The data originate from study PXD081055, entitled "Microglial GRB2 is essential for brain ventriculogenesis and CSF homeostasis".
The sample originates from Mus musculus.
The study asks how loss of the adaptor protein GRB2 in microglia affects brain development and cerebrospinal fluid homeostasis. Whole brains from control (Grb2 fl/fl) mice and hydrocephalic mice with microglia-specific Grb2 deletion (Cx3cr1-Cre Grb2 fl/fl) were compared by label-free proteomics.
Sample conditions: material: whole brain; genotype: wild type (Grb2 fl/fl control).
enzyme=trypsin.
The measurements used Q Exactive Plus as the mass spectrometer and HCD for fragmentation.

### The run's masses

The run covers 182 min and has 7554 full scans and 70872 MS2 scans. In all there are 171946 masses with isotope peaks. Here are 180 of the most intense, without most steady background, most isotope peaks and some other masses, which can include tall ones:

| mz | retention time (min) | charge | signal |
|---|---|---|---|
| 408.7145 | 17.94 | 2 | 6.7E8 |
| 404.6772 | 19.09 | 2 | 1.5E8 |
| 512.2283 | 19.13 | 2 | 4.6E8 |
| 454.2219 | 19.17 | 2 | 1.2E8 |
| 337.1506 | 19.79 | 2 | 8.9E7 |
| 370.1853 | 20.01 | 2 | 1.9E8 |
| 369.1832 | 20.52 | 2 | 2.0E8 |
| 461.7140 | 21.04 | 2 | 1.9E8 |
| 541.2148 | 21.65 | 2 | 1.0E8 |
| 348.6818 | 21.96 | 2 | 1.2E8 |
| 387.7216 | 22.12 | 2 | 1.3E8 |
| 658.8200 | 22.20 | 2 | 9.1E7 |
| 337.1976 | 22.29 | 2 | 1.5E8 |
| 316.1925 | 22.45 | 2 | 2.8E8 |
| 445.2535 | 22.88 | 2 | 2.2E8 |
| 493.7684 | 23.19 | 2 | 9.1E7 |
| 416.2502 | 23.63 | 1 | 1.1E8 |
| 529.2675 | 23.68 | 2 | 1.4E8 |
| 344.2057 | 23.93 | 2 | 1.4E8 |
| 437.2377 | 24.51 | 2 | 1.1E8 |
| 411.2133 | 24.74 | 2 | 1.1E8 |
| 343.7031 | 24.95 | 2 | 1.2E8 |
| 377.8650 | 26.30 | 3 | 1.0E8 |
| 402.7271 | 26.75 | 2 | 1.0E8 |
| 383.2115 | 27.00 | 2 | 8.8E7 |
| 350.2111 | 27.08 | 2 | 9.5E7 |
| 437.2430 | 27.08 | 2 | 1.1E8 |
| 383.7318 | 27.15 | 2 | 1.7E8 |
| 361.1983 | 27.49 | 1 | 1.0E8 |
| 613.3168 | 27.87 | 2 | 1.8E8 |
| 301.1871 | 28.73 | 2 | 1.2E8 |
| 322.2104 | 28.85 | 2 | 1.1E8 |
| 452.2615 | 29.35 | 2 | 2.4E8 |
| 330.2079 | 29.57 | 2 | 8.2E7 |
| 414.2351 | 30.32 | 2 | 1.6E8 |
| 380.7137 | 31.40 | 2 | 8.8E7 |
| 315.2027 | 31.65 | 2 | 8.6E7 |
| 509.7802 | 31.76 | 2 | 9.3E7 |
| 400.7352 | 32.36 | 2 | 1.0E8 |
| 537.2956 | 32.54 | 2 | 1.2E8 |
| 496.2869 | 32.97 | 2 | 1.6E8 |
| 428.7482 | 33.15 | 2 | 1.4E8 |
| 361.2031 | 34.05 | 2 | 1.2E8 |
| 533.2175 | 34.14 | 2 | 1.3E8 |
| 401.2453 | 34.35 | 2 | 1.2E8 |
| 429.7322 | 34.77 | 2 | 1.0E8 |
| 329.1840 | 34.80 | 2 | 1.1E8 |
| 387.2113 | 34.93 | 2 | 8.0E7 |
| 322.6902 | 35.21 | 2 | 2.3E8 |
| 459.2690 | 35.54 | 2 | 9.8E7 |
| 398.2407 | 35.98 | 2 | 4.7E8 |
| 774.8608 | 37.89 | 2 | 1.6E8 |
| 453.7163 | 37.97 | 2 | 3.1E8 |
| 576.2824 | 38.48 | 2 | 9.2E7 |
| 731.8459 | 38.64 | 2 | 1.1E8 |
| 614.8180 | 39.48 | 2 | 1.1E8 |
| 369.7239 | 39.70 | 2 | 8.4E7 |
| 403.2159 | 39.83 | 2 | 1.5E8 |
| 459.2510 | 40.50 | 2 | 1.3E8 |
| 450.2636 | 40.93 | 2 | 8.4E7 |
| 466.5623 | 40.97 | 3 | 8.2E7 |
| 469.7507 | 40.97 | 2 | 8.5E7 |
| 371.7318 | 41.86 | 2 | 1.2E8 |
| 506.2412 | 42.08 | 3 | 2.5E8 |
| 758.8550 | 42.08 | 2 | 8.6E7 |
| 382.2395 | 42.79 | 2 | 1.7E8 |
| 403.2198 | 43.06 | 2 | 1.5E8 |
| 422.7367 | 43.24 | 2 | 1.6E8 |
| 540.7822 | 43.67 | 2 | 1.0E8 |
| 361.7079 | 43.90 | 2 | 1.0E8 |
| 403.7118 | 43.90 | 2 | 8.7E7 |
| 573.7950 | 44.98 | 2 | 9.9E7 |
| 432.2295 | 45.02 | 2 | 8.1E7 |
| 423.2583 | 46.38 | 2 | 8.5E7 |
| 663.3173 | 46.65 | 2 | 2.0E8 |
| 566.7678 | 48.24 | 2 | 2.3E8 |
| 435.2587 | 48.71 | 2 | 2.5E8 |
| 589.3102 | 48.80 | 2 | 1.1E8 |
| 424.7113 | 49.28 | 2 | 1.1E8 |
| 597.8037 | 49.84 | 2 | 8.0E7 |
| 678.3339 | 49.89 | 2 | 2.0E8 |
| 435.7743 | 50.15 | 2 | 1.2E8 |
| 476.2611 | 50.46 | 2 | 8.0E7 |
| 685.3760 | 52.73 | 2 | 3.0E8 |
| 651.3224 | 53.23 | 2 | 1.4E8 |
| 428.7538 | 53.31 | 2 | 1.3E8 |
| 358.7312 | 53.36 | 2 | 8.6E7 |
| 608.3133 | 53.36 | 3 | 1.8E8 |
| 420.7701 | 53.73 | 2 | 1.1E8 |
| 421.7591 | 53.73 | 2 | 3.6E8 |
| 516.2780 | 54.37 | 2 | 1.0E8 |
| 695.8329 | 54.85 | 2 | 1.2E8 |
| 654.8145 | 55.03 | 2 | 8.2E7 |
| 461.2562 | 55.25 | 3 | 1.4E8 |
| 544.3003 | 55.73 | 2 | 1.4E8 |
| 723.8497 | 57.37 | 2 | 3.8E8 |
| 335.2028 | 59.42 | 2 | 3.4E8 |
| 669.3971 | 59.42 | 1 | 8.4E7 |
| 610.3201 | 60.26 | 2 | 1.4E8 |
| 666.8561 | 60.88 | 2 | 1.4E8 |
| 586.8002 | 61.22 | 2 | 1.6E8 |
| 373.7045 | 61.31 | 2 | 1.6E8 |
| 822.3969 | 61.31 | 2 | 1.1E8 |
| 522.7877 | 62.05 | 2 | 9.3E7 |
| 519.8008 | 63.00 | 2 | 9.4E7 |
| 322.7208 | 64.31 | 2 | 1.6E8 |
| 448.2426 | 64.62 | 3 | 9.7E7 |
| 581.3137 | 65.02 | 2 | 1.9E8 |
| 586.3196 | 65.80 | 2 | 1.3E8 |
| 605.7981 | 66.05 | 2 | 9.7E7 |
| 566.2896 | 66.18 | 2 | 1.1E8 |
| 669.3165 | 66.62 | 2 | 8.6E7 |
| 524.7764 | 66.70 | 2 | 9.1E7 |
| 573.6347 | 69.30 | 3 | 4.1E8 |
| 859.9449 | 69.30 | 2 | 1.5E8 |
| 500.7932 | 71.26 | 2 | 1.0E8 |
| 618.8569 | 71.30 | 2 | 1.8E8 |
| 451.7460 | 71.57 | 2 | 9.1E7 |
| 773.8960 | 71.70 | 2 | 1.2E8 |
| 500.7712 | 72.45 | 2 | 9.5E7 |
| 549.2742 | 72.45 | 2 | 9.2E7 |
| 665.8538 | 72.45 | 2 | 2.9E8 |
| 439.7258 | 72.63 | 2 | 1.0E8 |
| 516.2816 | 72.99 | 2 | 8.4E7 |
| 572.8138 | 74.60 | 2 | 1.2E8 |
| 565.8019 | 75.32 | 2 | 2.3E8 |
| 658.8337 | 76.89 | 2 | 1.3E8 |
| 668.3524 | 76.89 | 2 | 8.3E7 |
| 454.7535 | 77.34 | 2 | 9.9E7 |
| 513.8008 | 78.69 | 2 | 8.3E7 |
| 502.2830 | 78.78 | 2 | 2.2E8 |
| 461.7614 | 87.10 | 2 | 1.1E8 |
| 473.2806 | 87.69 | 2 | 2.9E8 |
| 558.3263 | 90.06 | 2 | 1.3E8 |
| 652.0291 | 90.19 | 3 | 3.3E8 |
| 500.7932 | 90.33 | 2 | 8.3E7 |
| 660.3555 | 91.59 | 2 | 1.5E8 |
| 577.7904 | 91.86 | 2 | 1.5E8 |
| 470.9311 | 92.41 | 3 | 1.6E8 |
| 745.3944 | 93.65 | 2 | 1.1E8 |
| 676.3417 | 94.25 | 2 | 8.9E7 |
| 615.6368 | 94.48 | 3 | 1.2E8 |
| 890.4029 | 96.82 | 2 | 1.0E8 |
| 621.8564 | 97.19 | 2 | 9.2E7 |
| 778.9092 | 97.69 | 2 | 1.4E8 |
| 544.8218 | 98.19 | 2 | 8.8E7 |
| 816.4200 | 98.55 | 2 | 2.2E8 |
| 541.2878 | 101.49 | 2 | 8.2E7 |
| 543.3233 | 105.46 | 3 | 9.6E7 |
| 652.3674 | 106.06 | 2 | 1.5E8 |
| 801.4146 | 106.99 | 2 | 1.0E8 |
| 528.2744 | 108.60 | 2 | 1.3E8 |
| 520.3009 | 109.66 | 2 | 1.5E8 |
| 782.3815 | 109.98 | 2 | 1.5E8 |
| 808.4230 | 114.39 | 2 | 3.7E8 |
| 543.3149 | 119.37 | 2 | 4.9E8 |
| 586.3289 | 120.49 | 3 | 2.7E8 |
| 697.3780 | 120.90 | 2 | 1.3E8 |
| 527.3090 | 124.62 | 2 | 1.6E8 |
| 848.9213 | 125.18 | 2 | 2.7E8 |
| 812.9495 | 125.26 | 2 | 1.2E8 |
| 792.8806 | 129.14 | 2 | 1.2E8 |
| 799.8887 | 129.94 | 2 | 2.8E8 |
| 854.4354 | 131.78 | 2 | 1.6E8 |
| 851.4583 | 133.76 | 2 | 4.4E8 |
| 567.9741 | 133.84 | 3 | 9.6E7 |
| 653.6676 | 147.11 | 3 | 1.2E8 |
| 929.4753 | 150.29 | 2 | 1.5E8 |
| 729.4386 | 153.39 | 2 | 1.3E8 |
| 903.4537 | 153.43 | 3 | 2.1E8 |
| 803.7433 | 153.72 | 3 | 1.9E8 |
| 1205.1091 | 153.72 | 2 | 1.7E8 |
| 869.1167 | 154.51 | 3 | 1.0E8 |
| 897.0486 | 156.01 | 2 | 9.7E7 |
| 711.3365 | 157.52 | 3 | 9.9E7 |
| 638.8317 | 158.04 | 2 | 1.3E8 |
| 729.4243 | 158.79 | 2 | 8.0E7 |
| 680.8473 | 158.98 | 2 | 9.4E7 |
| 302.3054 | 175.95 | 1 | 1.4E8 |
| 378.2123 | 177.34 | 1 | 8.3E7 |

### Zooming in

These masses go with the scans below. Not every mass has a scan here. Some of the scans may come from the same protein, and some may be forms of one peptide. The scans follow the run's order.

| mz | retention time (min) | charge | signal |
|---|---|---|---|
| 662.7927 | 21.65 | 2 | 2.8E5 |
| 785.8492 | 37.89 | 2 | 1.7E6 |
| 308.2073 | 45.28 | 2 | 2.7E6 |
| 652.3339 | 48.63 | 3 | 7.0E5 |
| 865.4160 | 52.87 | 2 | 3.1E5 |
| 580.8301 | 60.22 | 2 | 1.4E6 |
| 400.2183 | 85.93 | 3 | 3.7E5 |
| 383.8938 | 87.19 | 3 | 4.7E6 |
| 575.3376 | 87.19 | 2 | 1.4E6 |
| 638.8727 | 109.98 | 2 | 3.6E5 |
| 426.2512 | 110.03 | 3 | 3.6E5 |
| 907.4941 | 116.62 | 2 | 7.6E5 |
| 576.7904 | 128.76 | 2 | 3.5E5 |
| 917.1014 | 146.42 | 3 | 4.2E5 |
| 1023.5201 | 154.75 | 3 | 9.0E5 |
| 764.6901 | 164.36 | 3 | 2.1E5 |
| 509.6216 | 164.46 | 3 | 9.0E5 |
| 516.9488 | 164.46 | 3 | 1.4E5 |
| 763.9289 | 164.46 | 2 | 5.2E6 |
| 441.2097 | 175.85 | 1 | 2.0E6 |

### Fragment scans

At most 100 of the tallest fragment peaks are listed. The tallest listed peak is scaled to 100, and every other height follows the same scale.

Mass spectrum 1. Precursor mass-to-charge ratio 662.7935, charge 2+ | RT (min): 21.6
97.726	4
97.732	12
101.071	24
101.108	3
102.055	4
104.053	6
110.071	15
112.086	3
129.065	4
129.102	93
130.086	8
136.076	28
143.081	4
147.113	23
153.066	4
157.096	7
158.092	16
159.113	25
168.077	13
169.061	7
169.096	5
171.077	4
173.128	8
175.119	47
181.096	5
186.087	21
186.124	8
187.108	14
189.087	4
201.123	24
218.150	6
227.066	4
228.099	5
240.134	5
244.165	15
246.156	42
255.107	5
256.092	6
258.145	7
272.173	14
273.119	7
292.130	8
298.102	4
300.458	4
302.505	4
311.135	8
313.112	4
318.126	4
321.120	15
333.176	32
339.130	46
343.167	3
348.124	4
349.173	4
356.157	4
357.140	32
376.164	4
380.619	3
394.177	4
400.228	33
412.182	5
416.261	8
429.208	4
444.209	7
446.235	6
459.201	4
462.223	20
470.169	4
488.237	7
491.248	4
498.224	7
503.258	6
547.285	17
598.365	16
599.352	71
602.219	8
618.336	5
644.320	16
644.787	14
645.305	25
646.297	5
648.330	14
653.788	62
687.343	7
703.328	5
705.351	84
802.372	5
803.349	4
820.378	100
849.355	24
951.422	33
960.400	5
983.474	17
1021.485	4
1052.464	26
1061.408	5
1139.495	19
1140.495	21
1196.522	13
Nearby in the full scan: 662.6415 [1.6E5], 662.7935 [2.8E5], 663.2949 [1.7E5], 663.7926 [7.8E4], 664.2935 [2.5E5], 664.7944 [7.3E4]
Top hit: QGSTMDGTTAEAR (0.99)
Source protein: 3-phosphoinositide-dependent protein kinase 1 (Pdpk1, Q9Z2A0)
Peak assignments: 175.119 = y1 | 246.156 = y2 | 446.235 = y4 | 547.285 = y5 | 648.330 = y6 | 705.351 = y7 | 820.378 = y8 | 951.422 = y9 | 1052.464 = y10 | 1139.495 = y11 | 1196.522 = y12 | 186.087 = b2 | 273.119 = b3 | 429.208 = y4-NH3 | 687.343 = y7-H2O | 802.372 = y8-H2O | 803.349 = y8-NH3 | 168.077 = b2-H2O | 169.061 = b2-NH3 | 255.107 = b3-H2O | 256.092 = b3-NH3 | 356.157 = b4-H2O | 357.140 = b4-NH3 | 602.219 = b6-H2O | 101.071 = a1 | 158.092 = a2 | 653.788 = parent-H2O^2 | 171.077 = int ST-H2O | 189.087 = int ST | 348.124 = int TMD | 102.055 = E immonium | 104.053 = M immonium | 112.086 = R-NH3 immonium | 1140.495 = y11 isotope

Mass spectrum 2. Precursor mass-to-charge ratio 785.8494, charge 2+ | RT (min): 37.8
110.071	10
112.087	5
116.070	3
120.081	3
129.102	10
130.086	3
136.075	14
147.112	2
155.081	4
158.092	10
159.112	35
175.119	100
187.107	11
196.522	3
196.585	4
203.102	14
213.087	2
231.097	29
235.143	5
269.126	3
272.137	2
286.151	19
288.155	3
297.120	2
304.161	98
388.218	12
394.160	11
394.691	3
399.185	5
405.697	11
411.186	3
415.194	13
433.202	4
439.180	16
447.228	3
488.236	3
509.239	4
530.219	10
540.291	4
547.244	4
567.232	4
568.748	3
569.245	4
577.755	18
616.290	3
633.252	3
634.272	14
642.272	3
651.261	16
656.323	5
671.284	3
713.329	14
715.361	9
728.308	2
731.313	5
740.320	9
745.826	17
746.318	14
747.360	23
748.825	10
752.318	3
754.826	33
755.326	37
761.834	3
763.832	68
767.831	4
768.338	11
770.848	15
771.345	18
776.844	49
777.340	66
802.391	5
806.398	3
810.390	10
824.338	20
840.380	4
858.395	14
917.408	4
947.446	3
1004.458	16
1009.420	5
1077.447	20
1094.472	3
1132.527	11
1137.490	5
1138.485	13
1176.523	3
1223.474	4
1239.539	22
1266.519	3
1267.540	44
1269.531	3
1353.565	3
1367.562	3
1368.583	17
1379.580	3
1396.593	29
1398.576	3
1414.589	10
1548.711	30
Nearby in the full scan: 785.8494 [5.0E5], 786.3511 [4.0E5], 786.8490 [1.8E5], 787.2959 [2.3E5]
Top hit: not identified

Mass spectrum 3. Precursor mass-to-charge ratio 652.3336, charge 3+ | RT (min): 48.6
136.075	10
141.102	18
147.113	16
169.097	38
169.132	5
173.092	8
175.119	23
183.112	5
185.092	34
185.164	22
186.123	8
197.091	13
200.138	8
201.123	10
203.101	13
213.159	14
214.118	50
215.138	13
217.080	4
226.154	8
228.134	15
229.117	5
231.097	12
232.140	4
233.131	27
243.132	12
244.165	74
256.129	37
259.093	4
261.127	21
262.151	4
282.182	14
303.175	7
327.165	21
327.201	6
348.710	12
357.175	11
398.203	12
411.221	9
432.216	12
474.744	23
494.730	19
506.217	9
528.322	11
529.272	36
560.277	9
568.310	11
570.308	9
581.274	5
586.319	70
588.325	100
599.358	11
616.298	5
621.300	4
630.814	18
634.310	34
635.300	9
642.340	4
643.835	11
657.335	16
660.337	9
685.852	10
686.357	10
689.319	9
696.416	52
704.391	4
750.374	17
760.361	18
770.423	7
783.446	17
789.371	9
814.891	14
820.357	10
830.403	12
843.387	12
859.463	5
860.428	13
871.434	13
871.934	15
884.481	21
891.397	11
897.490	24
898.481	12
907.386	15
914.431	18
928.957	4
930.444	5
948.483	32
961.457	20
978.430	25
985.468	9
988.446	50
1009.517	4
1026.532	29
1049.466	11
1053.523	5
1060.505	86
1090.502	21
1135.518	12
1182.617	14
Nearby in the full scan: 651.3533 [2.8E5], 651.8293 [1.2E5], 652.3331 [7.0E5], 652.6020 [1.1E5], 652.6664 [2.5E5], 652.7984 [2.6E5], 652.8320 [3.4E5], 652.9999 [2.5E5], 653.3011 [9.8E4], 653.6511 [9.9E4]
Top hit: VNLEESTGVENSPAGARPK (0.99)
Source protein: Sec1 family domain-containing protein 1 (Scfd1, Q8BRF7)
Peak assignments: 147.113 = y1 | 244.165 = y2 | 528.322 = y5 | 599.358 = y6 | 696.416 = y7 | 348.710 = y7^2 | 783.446 = y8 | 897.490 = y9 | 1026.532 = y10 | 1182.617 = y12 | 642.340 = y13^2 | 685.852 = y14^2 | 750.374 = y15^2 | 814.891 = y16^2 | 871.434 = y17^2 | 214.118 = b2 | 327.201 = b3 | 226.154 = y2-H2O | 1009.517 = y10-NH3 | 197.091 = b2-NH3 | 186.123 = a2 | 256.129 = int SPA | 357.175 = int NLE | 686.357 = y14^2 isotope | 871.934 = y17^2 isotope

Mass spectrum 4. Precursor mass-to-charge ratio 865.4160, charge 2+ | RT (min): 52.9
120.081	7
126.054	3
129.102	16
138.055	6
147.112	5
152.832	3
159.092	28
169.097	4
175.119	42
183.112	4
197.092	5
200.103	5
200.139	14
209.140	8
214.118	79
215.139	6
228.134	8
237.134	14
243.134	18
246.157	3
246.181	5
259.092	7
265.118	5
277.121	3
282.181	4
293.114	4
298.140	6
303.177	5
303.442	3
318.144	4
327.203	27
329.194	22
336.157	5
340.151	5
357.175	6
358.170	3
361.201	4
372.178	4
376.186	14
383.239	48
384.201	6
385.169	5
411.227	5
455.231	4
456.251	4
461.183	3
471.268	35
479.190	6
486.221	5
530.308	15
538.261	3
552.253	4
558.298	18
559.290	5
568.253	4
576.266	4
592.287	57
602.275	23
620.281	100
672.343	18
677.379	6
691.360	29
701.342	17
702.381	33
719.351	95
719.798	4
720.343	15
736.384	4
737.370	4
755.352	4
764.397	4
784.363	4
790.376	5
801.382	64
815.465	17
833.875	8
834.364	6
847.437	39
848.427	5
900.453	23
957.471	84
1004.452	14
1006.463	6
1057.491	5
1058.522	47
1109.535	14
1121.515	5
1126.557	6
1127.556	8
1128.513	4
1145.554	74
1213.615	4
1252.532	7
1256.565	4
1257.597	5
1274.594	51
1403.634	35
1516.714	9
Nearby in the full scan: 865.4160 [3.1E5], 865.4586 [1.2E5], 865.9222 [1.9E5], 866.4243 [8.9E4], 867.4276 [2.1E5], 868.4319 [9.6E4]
Against scan 3, the neutral mass is about 225.16 Da lighter. Recurring here: scan 3's b2 and b3. Moved by the same mass: that scan's y8 to 558.298 (y6 here), y9 to 672.343 (y7 here), y10 to 801.382 (y8 here), y12 to 957.471 (y10 here).
Top hit: VNLEESTGVENSPAGAR (0.90)
Source protein: Sec1 family domain-containing protein 1 (Scfd1, Q8BRF7)
Peak assignments: 175.119 = y1 | 246.157 = y2 | 303.177 = y3 | 471.268 = y5 | 558.298 = y6 | 672.343 = y7 | 801.382 = y8 | 900.453 = y9 | 957.471 = y10 | 1058.522 = y11 | 1145.554 = y12 | 1274.594 = y13 | 1403.634 = y14 | 1516.714 = y15 | 214.118 = b2 | 327.203 = b3 | 456.251 = b4 | 784.363 = y8-NH3 | 1127.556 = y12-H2O | 1128.513 = y12-NH3 | 197.092 = b2-NH3 | 568.253 = b5-NH3 | 755.352 = b7-H2O | 169.097 = int PA | 200.103 = int AGA | 200.139 = int NL-CO | 215.139 = int LE-CO | 228.134 = int NL | 243.134 = int LE | 259.092 = int EE | 357.175 = int NLE | 372.178 = int LEE | 486.221 = int NLEE

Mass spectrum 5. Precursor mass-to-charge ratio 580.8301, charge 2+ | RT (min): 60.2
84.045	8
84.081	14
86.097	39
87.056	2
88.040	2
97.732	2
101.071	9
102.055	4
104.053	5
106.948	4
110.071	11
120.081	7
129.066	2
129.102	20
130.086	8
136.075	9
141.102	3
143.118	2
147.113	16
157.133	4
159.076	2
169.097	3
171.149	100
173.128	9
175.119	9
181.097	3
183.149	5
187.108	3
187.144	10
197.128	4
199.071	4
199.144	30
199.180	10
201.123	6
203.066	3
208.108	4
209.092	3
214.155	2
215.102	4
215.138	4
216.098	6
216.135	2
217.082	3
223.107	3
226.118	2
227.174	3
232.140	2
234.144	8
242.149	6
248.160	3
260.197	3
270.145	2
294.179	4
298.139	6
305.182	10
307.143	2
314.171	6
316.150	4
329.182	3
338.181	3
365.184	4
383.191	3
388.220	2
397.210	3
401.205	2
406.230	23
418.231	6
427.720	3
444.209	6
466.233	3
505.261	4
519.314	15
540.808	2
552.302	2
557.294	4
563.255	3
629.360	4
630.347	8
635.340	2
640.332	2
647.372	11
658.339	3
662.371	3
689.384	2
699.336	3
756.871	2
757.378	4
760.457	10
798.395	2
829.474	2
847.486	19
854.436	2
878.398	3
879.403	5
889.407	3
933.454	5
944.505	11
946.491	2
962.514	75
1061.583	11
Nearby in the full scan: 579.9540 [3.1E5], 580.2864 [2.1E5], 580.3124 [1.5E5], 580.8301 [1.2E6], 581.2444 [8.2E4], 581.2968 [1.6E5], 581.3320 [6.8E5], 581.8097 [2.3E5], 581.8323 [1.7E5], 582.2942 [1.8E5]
Top hit: VVDSLQLTGTK (0.99)
Source protein: Peroxiredoxin-6 (Prdx6, O08709)
Peak assignments: 147.113 = y1 | 248.160 = y2 | 305.182 = y3 | 406.230 = y4 | 519.314 = y5 | 647.372 = y6 | 760.457 = y7 | 847.486 = y8 | 962.514 = y9 | 1061.583 = y10 | 199.144 = b2 | 314.171 = b3 | 401.205 = b4 | 129.102 = y1-H2O | 130.086 = y1-NH3 | 388.220 = y4-H2O | 629.360 = y6-H2O | 630.347 = y6-NH3 | 829.474 = y8-H2O | 944.505 = y9-H2O | 383.191 = b4-H2O | 171.149 = a2 | 159.076 = int TG | 173.128 = int SL-CO | 187.108 = int VD-CO | 187.144 = int LT-CO | 197.128 = int LT-H2O | 201.123 = int SL | 203.066 = int DS | 214.155 = int LQ-CO | 215.102 = int VD | 215.138 = int LT | 242.149 = int LQ | 298.139 = int DSL-H2O | 316.150 = int DSL | 329.182 = int SLQ | 444.209 = int DSLQ | 84.045 = Q-NH3 immonium | 84.081 = K-NH3 immonium | 86.097 = L/I immonium | 88.040 = D immonium | 101.071 = Q immonium

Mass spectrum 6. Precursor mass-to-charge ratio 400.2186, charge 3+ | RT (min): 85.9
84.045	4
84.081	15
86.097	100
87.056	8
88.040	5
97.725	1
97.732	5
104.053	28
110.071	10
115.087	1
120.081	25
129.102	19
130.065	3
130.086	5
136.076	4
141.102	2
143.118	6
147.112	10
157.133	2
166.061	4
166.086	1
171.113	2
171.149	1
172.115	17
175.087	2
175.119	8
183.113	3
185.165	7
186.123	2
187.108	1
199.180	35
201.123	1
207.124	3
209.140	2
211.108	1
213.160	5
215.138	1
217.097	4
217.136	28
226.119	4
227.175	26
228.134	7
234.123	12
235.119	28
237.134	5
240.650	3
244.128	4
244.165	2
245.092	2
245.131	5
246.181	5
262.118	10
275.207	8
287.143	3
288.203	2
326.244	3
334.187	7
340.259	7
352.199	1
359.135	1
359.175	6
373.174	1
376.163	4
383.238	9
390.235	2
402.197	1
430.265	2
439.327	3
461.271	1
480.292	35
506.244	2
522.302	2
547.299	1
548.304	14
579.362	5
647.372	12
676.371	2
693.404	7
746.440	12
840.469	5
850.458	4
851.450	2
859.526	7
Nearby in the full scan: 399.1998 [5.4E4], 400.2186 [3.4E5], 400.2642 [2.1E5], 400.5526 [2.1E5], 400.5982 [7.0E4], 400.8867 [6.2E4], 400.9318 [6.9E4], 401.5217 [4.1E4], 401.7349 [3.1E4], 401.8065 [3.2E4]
Top hit: MLNFNVPHVK (0.99)
Source protein: Sec1 family domain-containing protein 1 (Scfd1, Q8BRF7)
Peak assignments: 147.112 = y1 | 246.181 = y2 | 383.238 = y3 | 480.292 = y4 | 240.650 = y4^2 | 579.362 = y5 | 693.404 = y6 | 840.469 = y7 | 245.131 = b2 | 359.175 = b3 | 506.244 = b4 | 129.102 = y1-H2O | 130.086 = y1-NH3 | 676.371 = y6-NH3 | 217.136 = a2 | 207.124 = int PH-CO | 209.140 = int HV-CO | 228.134 = int LN | 234.123 = int NF-CO | 235.119 = int PH | 237.134 = int HV | 262.118 = int NF | 334.187 = int VPH | 376.163 = int NFN | 84.081 = K-NH3 immonium | 86.097 = L/I immonium | 87.056 = N immonium | 104.053 = M immonium | 110.071 = H immonium | 120.081 = F immonium
Probably mixed in: ILILVVSADKK/3 at m/z 400.26, with 227.175 = b2 | 275.207 = y2 | 340.259 = b3 | 390.235 = y3 | 461.271 = y4 | 548.304 = y5 | 647.372 = y6 | 746.440 = y7 | 859.526 = y8

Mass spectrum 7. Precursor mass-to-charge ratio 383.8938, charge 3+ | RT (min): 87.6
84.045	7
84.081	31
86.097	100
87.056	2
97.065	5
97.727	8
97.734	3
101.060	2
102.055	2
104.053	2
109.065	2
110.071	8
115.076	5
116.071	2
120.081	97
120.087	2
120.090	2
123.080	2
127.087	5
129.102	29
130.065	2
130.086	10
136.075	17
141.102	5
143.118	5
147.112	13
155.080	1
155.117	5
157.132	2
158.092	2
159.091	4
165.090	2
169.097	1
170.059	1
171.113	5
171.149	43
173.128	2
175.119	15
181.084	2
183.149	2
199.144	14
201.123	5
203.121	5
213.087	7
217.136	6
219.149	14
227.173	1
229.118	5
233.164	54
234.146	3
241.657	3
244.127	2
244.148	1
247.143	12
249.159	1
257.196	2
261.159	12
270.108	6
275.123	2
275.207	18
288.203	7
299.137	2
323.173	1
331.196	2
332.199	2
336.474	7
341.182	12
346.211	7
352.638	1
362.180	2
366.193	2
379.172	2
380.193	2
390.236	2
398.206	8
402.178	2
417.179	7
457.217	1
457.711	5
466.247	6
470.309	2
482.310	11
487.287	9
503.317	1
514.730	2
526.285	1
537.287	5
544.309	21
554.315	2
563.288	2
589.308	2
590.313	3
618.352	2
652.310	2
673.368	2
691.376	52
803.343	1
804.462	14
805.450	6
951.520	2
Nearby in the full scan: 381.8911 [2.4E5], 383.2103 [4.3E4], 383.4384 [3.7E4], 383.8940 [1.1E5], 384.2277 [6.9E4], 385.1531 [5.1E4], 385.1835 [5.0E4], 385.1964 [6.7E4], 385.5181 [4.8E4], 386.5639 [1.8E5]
Top hit: VVFIFGPDKK (0.99)
Source protein: Peroxiredoxin-6 (Prdx6, O08709)
Peak assignments: 147.112 = y1 | 275.207 = y2 | 390.236 = y3 | 487.287 = y4 | 244.148 = y4^2 | 544.309 = y5 | 691.376 = y6 | 804.462 = y7 | 951.520 = y8 | 199.144 = b2 | 346.211 = b3 | 129.102 = y1-H2O | 130.086 = y1-NH3 | 257.196 = y2-H2O | 673.368 = y6-H2O | 171.149 = a2 | 127.087 = int GP-CO | 155.080 = int GP | 213.087 = int PD | 219.149 = int VF-CO | 233.164 = int FI-CO | 244.127 = int DK | 247.143 = int VF | 261.159 = int FI | 270.108 = int GPD | 341.182 = int PDK | 398.206 = int GPDK | 417.179 = int FGPD | 84.081 = K-NH3 immonium | 86.097 = L/I immonium | 120.081 = F immonium

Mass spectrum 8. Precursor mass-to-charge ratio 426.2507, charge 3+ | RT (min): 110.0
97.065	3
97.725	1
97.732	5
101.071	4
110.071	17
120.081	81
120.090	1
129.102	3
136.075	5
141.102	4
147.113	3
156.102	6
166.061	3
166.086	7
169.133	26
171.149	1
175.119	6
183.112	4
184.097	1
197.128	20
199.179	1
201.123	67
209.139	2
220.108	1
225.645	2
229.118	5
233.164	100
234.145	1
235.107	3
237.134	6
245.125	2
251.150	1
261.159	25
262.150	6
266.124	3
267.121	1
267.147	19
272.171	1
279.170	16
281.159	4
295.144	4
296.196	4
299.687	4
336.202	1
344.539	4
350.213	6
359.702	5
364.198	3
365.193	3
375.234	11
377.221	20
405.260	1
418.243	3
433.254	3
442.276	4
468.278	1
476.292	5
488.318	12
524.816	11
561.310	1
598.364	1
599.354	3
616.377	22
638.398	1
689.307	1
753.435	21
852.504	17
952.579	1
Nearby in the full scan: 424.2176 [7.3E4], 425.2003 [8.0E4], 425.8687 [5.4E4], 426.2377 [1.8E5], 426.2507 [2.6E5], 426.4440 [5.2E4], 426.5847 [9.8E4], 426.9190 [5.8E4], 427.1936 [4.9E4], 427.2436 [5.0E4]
Top hit: DIPVVHQLLSR (0.99)
Source protein: Glycylpeptide N-tetradecanoyltransferase 1 (Nmt1, O70310)
Peak assignments: 175.119 = y1 | 262.150 = y2 | 375.234 = y3 | 488.318 = y4 | 616.377 = y5 | 753.435 = y6 | 377.221 = y6^2 | 852.504 = y7 | 476.292 = y8^2 | 524.816 = y9^2 | 350.213 = y9^3 | 229.118 = b2 | 245.125 = y2-NH3 | 598.364 = y5-H2O | 599.354 = y5-NH3 | 299.687 = y5-H2O^2 | 418.243 = y7-NH3^2 | 201.123 = a2 | 296.196 = int PVV | 336.202 = int VVH | 365.193 = int VHQ | 433.254 = int PVVH | 561.310 = int PVVHQ | 101.071 = Q immonium | 110.071 = H immonium

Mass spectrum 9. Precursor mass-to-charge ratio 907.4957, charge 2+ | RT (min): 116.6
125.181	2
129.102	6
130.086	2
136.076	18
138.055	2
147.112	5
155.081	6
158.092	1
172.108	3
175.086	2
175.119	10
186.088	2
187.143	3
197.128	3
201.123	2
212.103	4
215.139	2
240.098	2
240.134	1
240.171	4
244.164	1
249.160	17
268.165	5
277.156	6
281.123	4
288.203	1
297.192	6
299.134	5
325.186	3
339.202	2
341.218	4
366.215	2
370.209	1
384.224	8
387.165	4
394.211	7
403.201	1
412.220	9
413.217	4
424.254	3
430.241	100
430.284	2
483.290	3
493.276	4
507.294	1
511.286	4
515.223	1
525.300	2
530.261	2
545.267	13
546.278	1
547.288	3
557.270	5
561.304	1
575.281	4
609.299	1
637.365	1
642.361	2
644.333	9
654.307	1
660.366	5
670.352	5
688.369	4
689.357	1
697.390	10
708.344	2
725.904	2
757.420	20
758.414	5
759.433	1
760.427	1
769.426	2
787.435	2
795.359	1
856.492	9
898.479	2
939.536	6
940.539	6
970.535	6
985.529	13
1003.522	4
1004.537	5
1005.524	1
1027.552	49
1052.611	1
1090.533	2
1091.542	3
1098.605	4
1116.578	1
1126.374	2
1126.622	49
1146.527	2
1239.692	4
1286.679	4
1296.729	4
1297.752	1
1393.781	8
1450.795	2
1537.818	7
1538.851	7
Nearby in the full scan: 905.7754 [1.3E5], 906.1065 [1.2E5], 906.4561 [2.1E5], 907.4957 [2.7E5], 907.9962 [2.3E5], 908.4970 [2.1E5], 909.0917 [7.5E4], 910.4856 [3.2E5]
Top hit: LYSGPGIVGNVLVDPSAR (0.99)
Source protein: Mannose-1-phosphate guanylyltransferase catalytic subunit beta (Gmppb, Q8BTZ7)
Peak assignments: 175.119 = y1 | 430.241 = y4 | 545.267 = y5 | 644.333 = y6 | 757.420 = y7 | 856.492 = y8 | 970.535 = y9 | 1027.552 = y10 | 1126.622 = y11 | 1239.692 = y12 | 1296.729 = y13 | 1393.781 = y14 | 697.390 = y14^2 | 1450.795 = y15 | 725.904 = y15^2 | 1537.818 = y16 | 769.426 = y16^2 | 277.156 = b2 | 575.281 = b6 | 688.369 = b7 | 787.435 = b8 | 158.092 = y1-NH3 | 413.217 = y4-NH3 | 403.201 = b4-H2O | 557.270 = b6-H2O | 670.352 = b7-H2O | 249.160 = a2 | 547.288 = a6 | 898.479 = parent-H2O^2 | 155.081 = int GP | 212.103 = int GPG | 268.165 = int PGI | 299.134 = int SGPG | 325.186 = int GPGI | 370.209 = int VGNV | 384.224 = int IVGN | 424.254 = int PGIVG | 136.076 = Y immonium

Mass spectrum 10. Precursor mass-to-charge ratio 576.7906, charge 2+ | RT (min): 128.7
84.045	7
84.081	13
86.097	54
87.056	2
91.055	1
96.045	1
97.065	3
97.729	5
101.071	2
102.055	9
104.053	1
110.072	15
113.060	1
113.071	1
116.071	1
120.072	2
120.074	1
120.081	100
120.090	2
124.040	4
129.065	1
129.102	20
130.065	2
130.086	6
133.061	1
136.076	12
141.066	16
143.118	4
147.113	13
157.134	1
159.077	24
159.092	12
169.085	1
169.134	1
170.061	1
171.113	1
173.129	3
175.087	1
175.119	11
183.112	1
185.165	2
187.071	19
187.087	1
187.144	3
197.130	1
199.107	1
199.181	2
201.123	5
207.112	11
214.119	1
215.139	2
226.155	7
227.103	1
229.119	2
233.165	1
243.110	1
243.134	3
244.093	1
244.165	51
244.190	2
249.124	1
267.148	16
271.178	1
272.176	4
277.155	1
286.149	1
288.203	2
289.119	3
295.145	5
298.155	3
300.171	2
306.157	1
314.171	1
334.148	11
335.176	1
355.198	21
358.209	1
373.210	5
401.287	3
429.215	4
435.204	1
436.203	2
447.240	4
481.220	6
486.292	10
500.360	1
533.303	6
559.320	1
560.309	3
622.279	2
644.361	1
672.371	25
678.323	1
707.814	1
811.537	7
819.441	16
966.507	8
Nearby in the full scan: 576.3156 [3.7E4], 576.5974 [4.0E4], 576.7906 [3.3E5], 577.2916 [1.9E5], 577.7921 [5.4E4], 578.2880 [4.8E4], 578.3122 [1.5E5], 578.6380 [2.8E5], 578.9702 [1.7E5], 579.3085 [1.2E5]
Top hit: GEFFWLEPK (0.99)
Source protein: Large neutral amino acids transporter small subunit 2 (Slc7a8, Q9QXW9)
Peak assignments: 147.113 = y1 | 244.165 = y2 | 373.210 = y3 | 486.292 = y4 | 672.371 = y5 | 819.441 = y6 | 966.507 = y7 | 187.071 = b2 | 129.102 = y1-H2O | 130.086 = y1-NH3 | 226.155 = y2-H2O | 355.198 = y3-H2O | 159.077 = a2 | 199.107 = int EP-CO | 215.139 = int LE-CO | 227.103 = int EP | 243.134 = int LE | 267.148 = int FF-CO | 272.176 = int WL-CO | 295.145 = int FF | 300.171 = int WL | 429.215 = int WLE | 447.240 = int FWL | 481.220 = int FFW | 84.045 = E-H2O immonium | 84.081 = K-NH3 immonium | 86.097 = L/I immonium | 102.055 = E immonium | 120.081 = F immonium | 159.092 = W immonium

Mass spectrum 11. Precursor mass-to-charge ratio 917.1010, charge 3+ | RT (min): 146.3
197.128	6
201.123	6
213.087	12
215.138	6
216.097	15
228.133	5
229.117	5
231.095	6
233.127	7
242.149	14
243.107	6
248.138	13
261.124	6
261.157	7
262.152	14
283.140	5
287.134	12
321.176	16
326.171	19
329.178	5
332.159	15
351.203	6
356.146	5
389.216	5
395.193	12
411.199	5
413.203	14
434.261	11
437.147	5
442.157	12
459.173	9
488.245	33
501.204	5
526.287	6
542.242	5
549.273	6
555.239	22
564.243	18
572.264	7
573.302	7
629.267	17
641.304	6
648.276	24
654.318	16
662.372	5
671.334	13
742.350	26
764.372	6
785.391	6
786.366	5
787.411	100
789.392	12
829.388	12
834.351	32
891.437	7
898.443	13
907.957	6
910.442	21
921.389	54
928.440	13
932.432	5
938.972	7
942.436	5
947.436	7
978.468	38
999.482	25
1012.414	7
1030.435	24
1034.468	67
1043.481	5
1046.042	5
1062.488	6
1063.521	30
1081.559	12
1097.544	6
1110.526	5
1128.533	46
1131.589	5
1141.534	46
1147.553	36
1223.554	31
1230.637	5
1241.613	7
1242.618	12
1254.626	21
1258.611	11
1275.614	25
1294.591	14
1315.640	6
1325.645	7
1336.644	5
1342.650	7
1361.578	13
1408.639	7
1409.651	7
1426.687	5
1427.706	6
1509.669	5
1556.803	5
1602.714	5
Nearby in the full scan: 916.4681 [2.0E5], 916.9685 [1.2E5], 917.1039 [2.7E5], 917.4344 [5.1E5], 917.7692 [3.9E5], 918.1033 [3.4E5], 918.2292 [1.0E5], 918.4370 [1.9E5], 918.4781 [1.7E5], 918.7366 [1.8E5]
Top hit: QNTDIVDEDPYAIQIISWC[+57.0215]PESR (0.99)
Source protein: Syntaxin-binding protein 5 (Stxbp5, Q8K400)
Peak assignments: 262.152 = y2 | 488.245 = y4 | 648.276 = y5 | 834.351 = y6 | 921.389 = y7 | 1034.468 = y8 | 1147.553 = y9 | 1275.614 = y10 | 243.107 = b2 | 572.264 = b5 | 671.334 = b6 | 786.366 = b7 | 1030.435 = b9 | 1361.578 = b12 | 1602.714 = b14 | 442.157 = b4-NH3 | 555.239 = b5-NH3 | 654.318 = b6-NH3 | 1012.414 = b9-H2O | 332.159 = int PYA | 459.173 = int VDED | 573.302 = int PYAIQ

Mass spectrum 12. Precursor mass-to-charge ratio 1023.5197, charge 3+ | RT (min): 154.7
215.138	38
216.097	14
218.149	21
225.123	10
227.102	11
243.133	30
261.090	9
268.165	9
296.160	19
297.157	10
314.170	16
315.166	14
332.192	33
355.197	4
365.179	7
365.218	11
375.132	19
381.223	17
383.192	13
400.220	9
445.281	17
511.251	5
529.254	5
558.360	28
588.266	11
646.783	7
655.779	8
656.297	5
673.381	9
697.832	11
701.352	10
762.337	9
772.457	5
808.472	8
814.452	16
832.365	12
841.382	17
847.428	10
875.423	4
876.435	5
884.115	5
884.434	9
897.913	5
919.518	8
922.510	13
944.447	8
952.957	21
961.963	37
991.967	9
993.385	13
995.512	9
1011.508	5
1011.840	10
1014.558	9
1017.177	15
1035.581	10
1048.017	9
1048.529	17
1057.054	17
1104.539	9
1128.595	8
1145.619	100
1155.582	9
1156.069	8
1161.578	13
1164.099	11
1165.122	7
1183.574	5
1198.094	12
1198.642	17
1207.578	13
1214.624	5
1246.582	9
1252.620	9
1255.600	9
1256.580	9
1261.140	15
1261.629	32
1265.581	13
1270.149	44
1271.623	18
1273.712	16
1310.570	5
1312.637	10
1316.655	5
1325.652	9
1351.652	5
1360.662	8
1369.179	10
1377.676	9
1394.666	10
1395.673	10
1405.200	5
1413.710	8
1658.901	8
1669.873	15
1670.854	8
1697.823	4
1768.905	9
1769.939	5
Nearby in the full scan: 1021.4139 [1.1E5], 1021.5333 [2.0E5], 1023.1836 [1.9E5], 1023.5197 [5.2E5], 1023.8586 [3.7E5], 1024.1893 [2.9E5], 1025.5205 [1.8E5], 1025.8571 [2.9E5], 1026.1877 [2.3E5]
Top hit: MENVTVLGEDVIVNDELYLNGASVLPHK (0.90)
Source protein: Mannose-1-phosphate guanylyltransferase catalytic subunit beta (Gmppb, Q8BTZ7)
Peak assignments: 381.223 = y3 | 808.472 = y8 | 922.510 = y9 | 1035.581 = y10 | 1198.642 = y11 | 1669.873 = y15 | 1768.905 = y16 | 261.090 = b2 | 375.132 = b3 | 332.192 = y6-NH3^2 | 876.435 = y16-NH3^2 | 656.297 = b6-H2O

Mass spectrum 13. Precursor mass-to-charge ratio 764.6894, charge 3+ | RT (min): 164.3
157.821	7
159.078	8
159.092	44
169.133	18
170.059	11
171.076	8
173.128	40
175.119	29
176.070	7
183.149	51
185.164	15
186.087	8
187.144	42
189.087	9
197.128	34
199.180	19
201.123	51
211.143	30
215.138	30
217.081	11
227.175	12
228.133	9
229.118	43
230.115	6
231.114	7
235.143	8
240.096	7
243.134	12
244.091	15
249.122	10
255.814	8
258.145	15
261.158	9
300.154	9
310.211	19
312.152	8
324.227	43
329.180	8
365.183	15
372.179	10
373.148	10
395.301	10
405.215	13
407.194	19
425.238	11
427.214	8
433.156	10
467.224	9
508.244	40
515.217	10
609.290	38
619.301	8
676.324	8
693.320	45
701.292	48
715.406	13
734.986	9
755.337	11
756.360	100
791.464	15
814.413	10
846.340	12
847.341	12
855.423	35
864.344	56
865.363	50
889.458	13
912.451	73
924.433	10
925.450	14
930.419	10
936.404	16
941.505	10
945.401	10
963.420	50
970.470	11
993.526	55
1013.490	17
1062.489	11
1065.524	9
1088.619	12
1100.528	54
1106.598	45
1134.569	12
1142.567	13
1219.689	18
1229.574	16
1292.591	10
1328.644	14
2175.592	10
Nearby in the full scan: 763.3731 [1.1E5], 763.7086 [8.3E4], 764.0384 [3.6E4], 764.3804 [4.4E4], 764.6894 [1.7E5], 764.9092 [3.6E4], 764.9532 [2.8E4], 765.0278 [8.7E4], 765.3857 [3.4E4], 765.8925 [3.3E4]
Top hit: unassigned

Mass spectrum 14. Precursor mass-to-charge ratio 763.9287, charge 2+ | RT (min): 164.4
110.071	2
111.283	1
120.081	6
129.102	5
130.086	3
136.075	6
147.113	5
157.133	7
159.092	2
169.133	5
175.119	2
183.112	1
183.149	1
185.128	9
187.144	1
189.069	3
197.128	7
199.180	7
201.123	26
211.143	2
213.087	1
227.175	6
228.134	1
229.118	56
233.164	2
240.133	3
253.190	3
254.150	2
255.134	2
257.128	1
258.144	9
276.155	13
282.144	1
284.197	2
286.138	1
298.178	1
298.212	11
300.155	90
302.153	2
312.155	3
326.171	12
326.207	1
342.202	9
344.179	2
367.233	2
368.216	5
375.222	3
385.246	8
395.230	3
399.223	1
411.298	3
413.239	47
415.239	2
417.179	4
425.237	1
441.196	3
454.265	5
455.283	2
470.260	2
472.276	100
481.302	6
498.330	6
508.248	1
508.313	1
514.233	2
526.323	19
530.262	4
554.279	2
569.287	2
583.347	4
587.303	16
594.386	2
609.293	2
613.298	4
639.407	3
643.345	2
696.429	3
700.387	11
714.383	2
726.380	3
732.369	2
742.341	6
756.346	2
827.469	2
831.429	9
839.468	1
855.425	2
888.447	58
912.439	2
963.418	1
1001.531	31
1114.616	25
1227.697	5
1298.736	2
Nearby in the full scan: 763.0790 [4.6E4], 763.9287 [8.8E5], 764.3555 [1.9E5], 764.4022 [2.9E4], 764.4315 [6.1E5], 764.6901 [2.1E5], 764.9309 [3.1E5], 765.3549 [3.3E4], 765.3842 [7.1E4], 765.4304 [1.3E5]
Top hit: DLAILLGMLDPVEK (0.99)
Source protein: Peroxiredoxin-6 (Prdx6, O08709)
Peak assignments: 147.113 = y1 | 276.155 = y2 | 375.222 = y3 | 472.276 = y4 | 587.303 = y5 | 700.387 = y6 | 831.429 = y7 | 888.447 = y8 | 1001.531 = y9 | 1114.616 = y10 | 1227.697 = y11 | 1298.736 = y12 | 229.118 = b2 | 300.155 = b3 | 413.239 = b4 | 526.323 = b5 | 639.407 = b6 | 696.429 = b7 | 827.469 = b8 | 129.102 = y1-H2O | 130.086 = y1-NH3 | 258.144 = y2-H2O | 454.265 = y4-H2O | 569.287 = y5-H2O | 282.144 = b3-H2O | 395.230 = b4-H2O | 508.313 = b5-H2O | 201.123 = a2 | 385.246 = a4 | 498.330 = a5 | 157.133 = int LA-CO | 169.133 = int PV-CO | 185.128 = int LA | 189.069 = int GM | 197.128 = int PV | 199.180 = int IL-CO | 213.087 = int DP | 227.175 = int IL | 284.197 = int LLG | 298.212 = int LAI | 302.153 = int LGM | 312.155 = int DPV | 326.171 = int LDP | 411.298 = int LAIL | 415.239 = int LLGM | 417.179 = int GMLD | 425.237 = int LDPV | 441.196 = int DPVE

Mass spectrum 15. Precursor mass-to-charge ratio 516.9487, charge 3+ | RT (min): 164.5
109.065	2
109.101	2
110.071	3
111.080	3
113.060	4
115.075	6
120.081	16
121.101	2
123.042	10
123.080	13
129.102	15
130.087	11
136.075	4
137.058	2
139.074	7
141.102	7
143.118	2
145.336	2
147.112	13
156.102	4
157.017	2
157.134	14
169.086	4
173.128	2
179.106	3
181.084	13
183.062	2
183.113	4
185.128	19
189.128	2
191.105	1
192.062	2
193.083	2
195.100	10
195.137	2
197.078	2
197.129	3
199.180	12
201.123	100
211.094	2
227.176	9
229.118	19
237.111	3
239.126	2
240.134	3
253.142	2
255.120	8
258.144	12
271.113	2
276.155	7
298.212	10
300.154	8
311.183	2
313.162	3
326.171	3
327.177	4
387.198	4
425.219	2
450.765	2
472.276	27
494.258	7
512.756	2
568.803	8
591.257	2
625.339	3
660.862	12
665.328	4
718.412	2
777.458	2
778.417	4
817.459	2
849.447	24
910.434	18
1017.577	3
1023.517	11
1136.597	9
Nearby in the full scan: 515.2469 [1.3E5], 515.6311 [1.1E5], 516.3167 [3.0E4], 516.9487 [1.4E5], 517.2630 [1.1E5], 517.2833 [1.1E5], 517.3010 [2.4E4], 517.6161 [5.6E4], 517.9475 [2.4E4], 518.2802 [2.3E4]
Top hit: no peptide assigned

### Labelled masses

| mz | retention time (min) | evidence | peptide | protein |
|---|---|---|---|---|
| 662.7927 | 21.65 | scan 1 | QGSTMDGTTAEAR | Pdpk1 |
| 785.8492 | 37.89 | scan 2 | unlabelled | - |
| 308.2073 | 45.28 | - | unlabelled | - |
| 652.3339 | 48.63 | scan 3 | VNLEESTGVENSPAGARPK | Scfd1 |
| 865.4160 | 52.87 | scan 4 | VNLEESTGVENSPAGAR | Scfd1 |
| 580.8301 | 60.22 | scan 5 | VVDSLQLTGTK | Prdx6 |
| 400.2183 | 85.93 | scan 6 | MLNFNVPHVK | Scfd1 |
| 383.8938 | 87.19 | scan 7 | VVFIFGPDKK | Prdx6 |
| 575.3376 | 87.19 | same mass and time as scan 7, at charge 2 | VVFIFGPDKK | Prdx6 |
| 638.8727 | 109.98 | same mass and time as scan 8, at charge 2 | DIPVVHQLLSR | Nmt1 |
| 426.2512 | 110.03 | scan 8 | DIPVVHQLLSR | Nmt1 |
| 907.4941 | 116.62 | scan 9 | LYSGPGIVGNVLVDPSAR | Gmppb |
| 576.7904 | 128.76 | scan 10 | GEFFWLEPK | Slc7a8 |
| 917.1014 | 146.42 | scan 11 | QNTDIVDEDPYAIQIISWC[+57.0215]PESR | Stxbp5 |
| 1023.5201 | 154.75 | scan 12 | MENVTVLGEDVIVNDELYLNGASVLPHK | Gmppb |
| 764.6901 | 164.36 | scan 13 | unlabelled | - |
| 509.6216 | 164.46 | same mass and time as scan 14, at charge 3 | DLAILLGMLDPVEK | Prdx6 |
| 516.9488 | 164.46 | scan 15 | unlabelled | - |
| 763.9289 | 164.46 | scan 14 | DLAILLGMLDPVEK | Prdx6 |
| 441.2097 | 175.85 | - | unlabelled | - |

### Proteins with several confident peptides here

- Scans 3, 4 and 6: 3 peptides of Sec1 family domain-containing protein 1 (Scfd1, Q8BRF7). These scans cover residues 23-32 and 289-307 of its 639 residues.
- Scans 5, 7 and 14: 3 peptides of Peroxiredoxin-6 (Prdx6, O08709). These scans cover residues 109-122, 133-142 and 163-173 of its 224 residues.
- Scans 9 and 12: 2 peptides of Mannose-1-phosphate guanylyltransferase catalytic subunit beta (Gmppb, Q8BTZ7). These scans cover residues 244-261 and 320-347 of its 360 residues.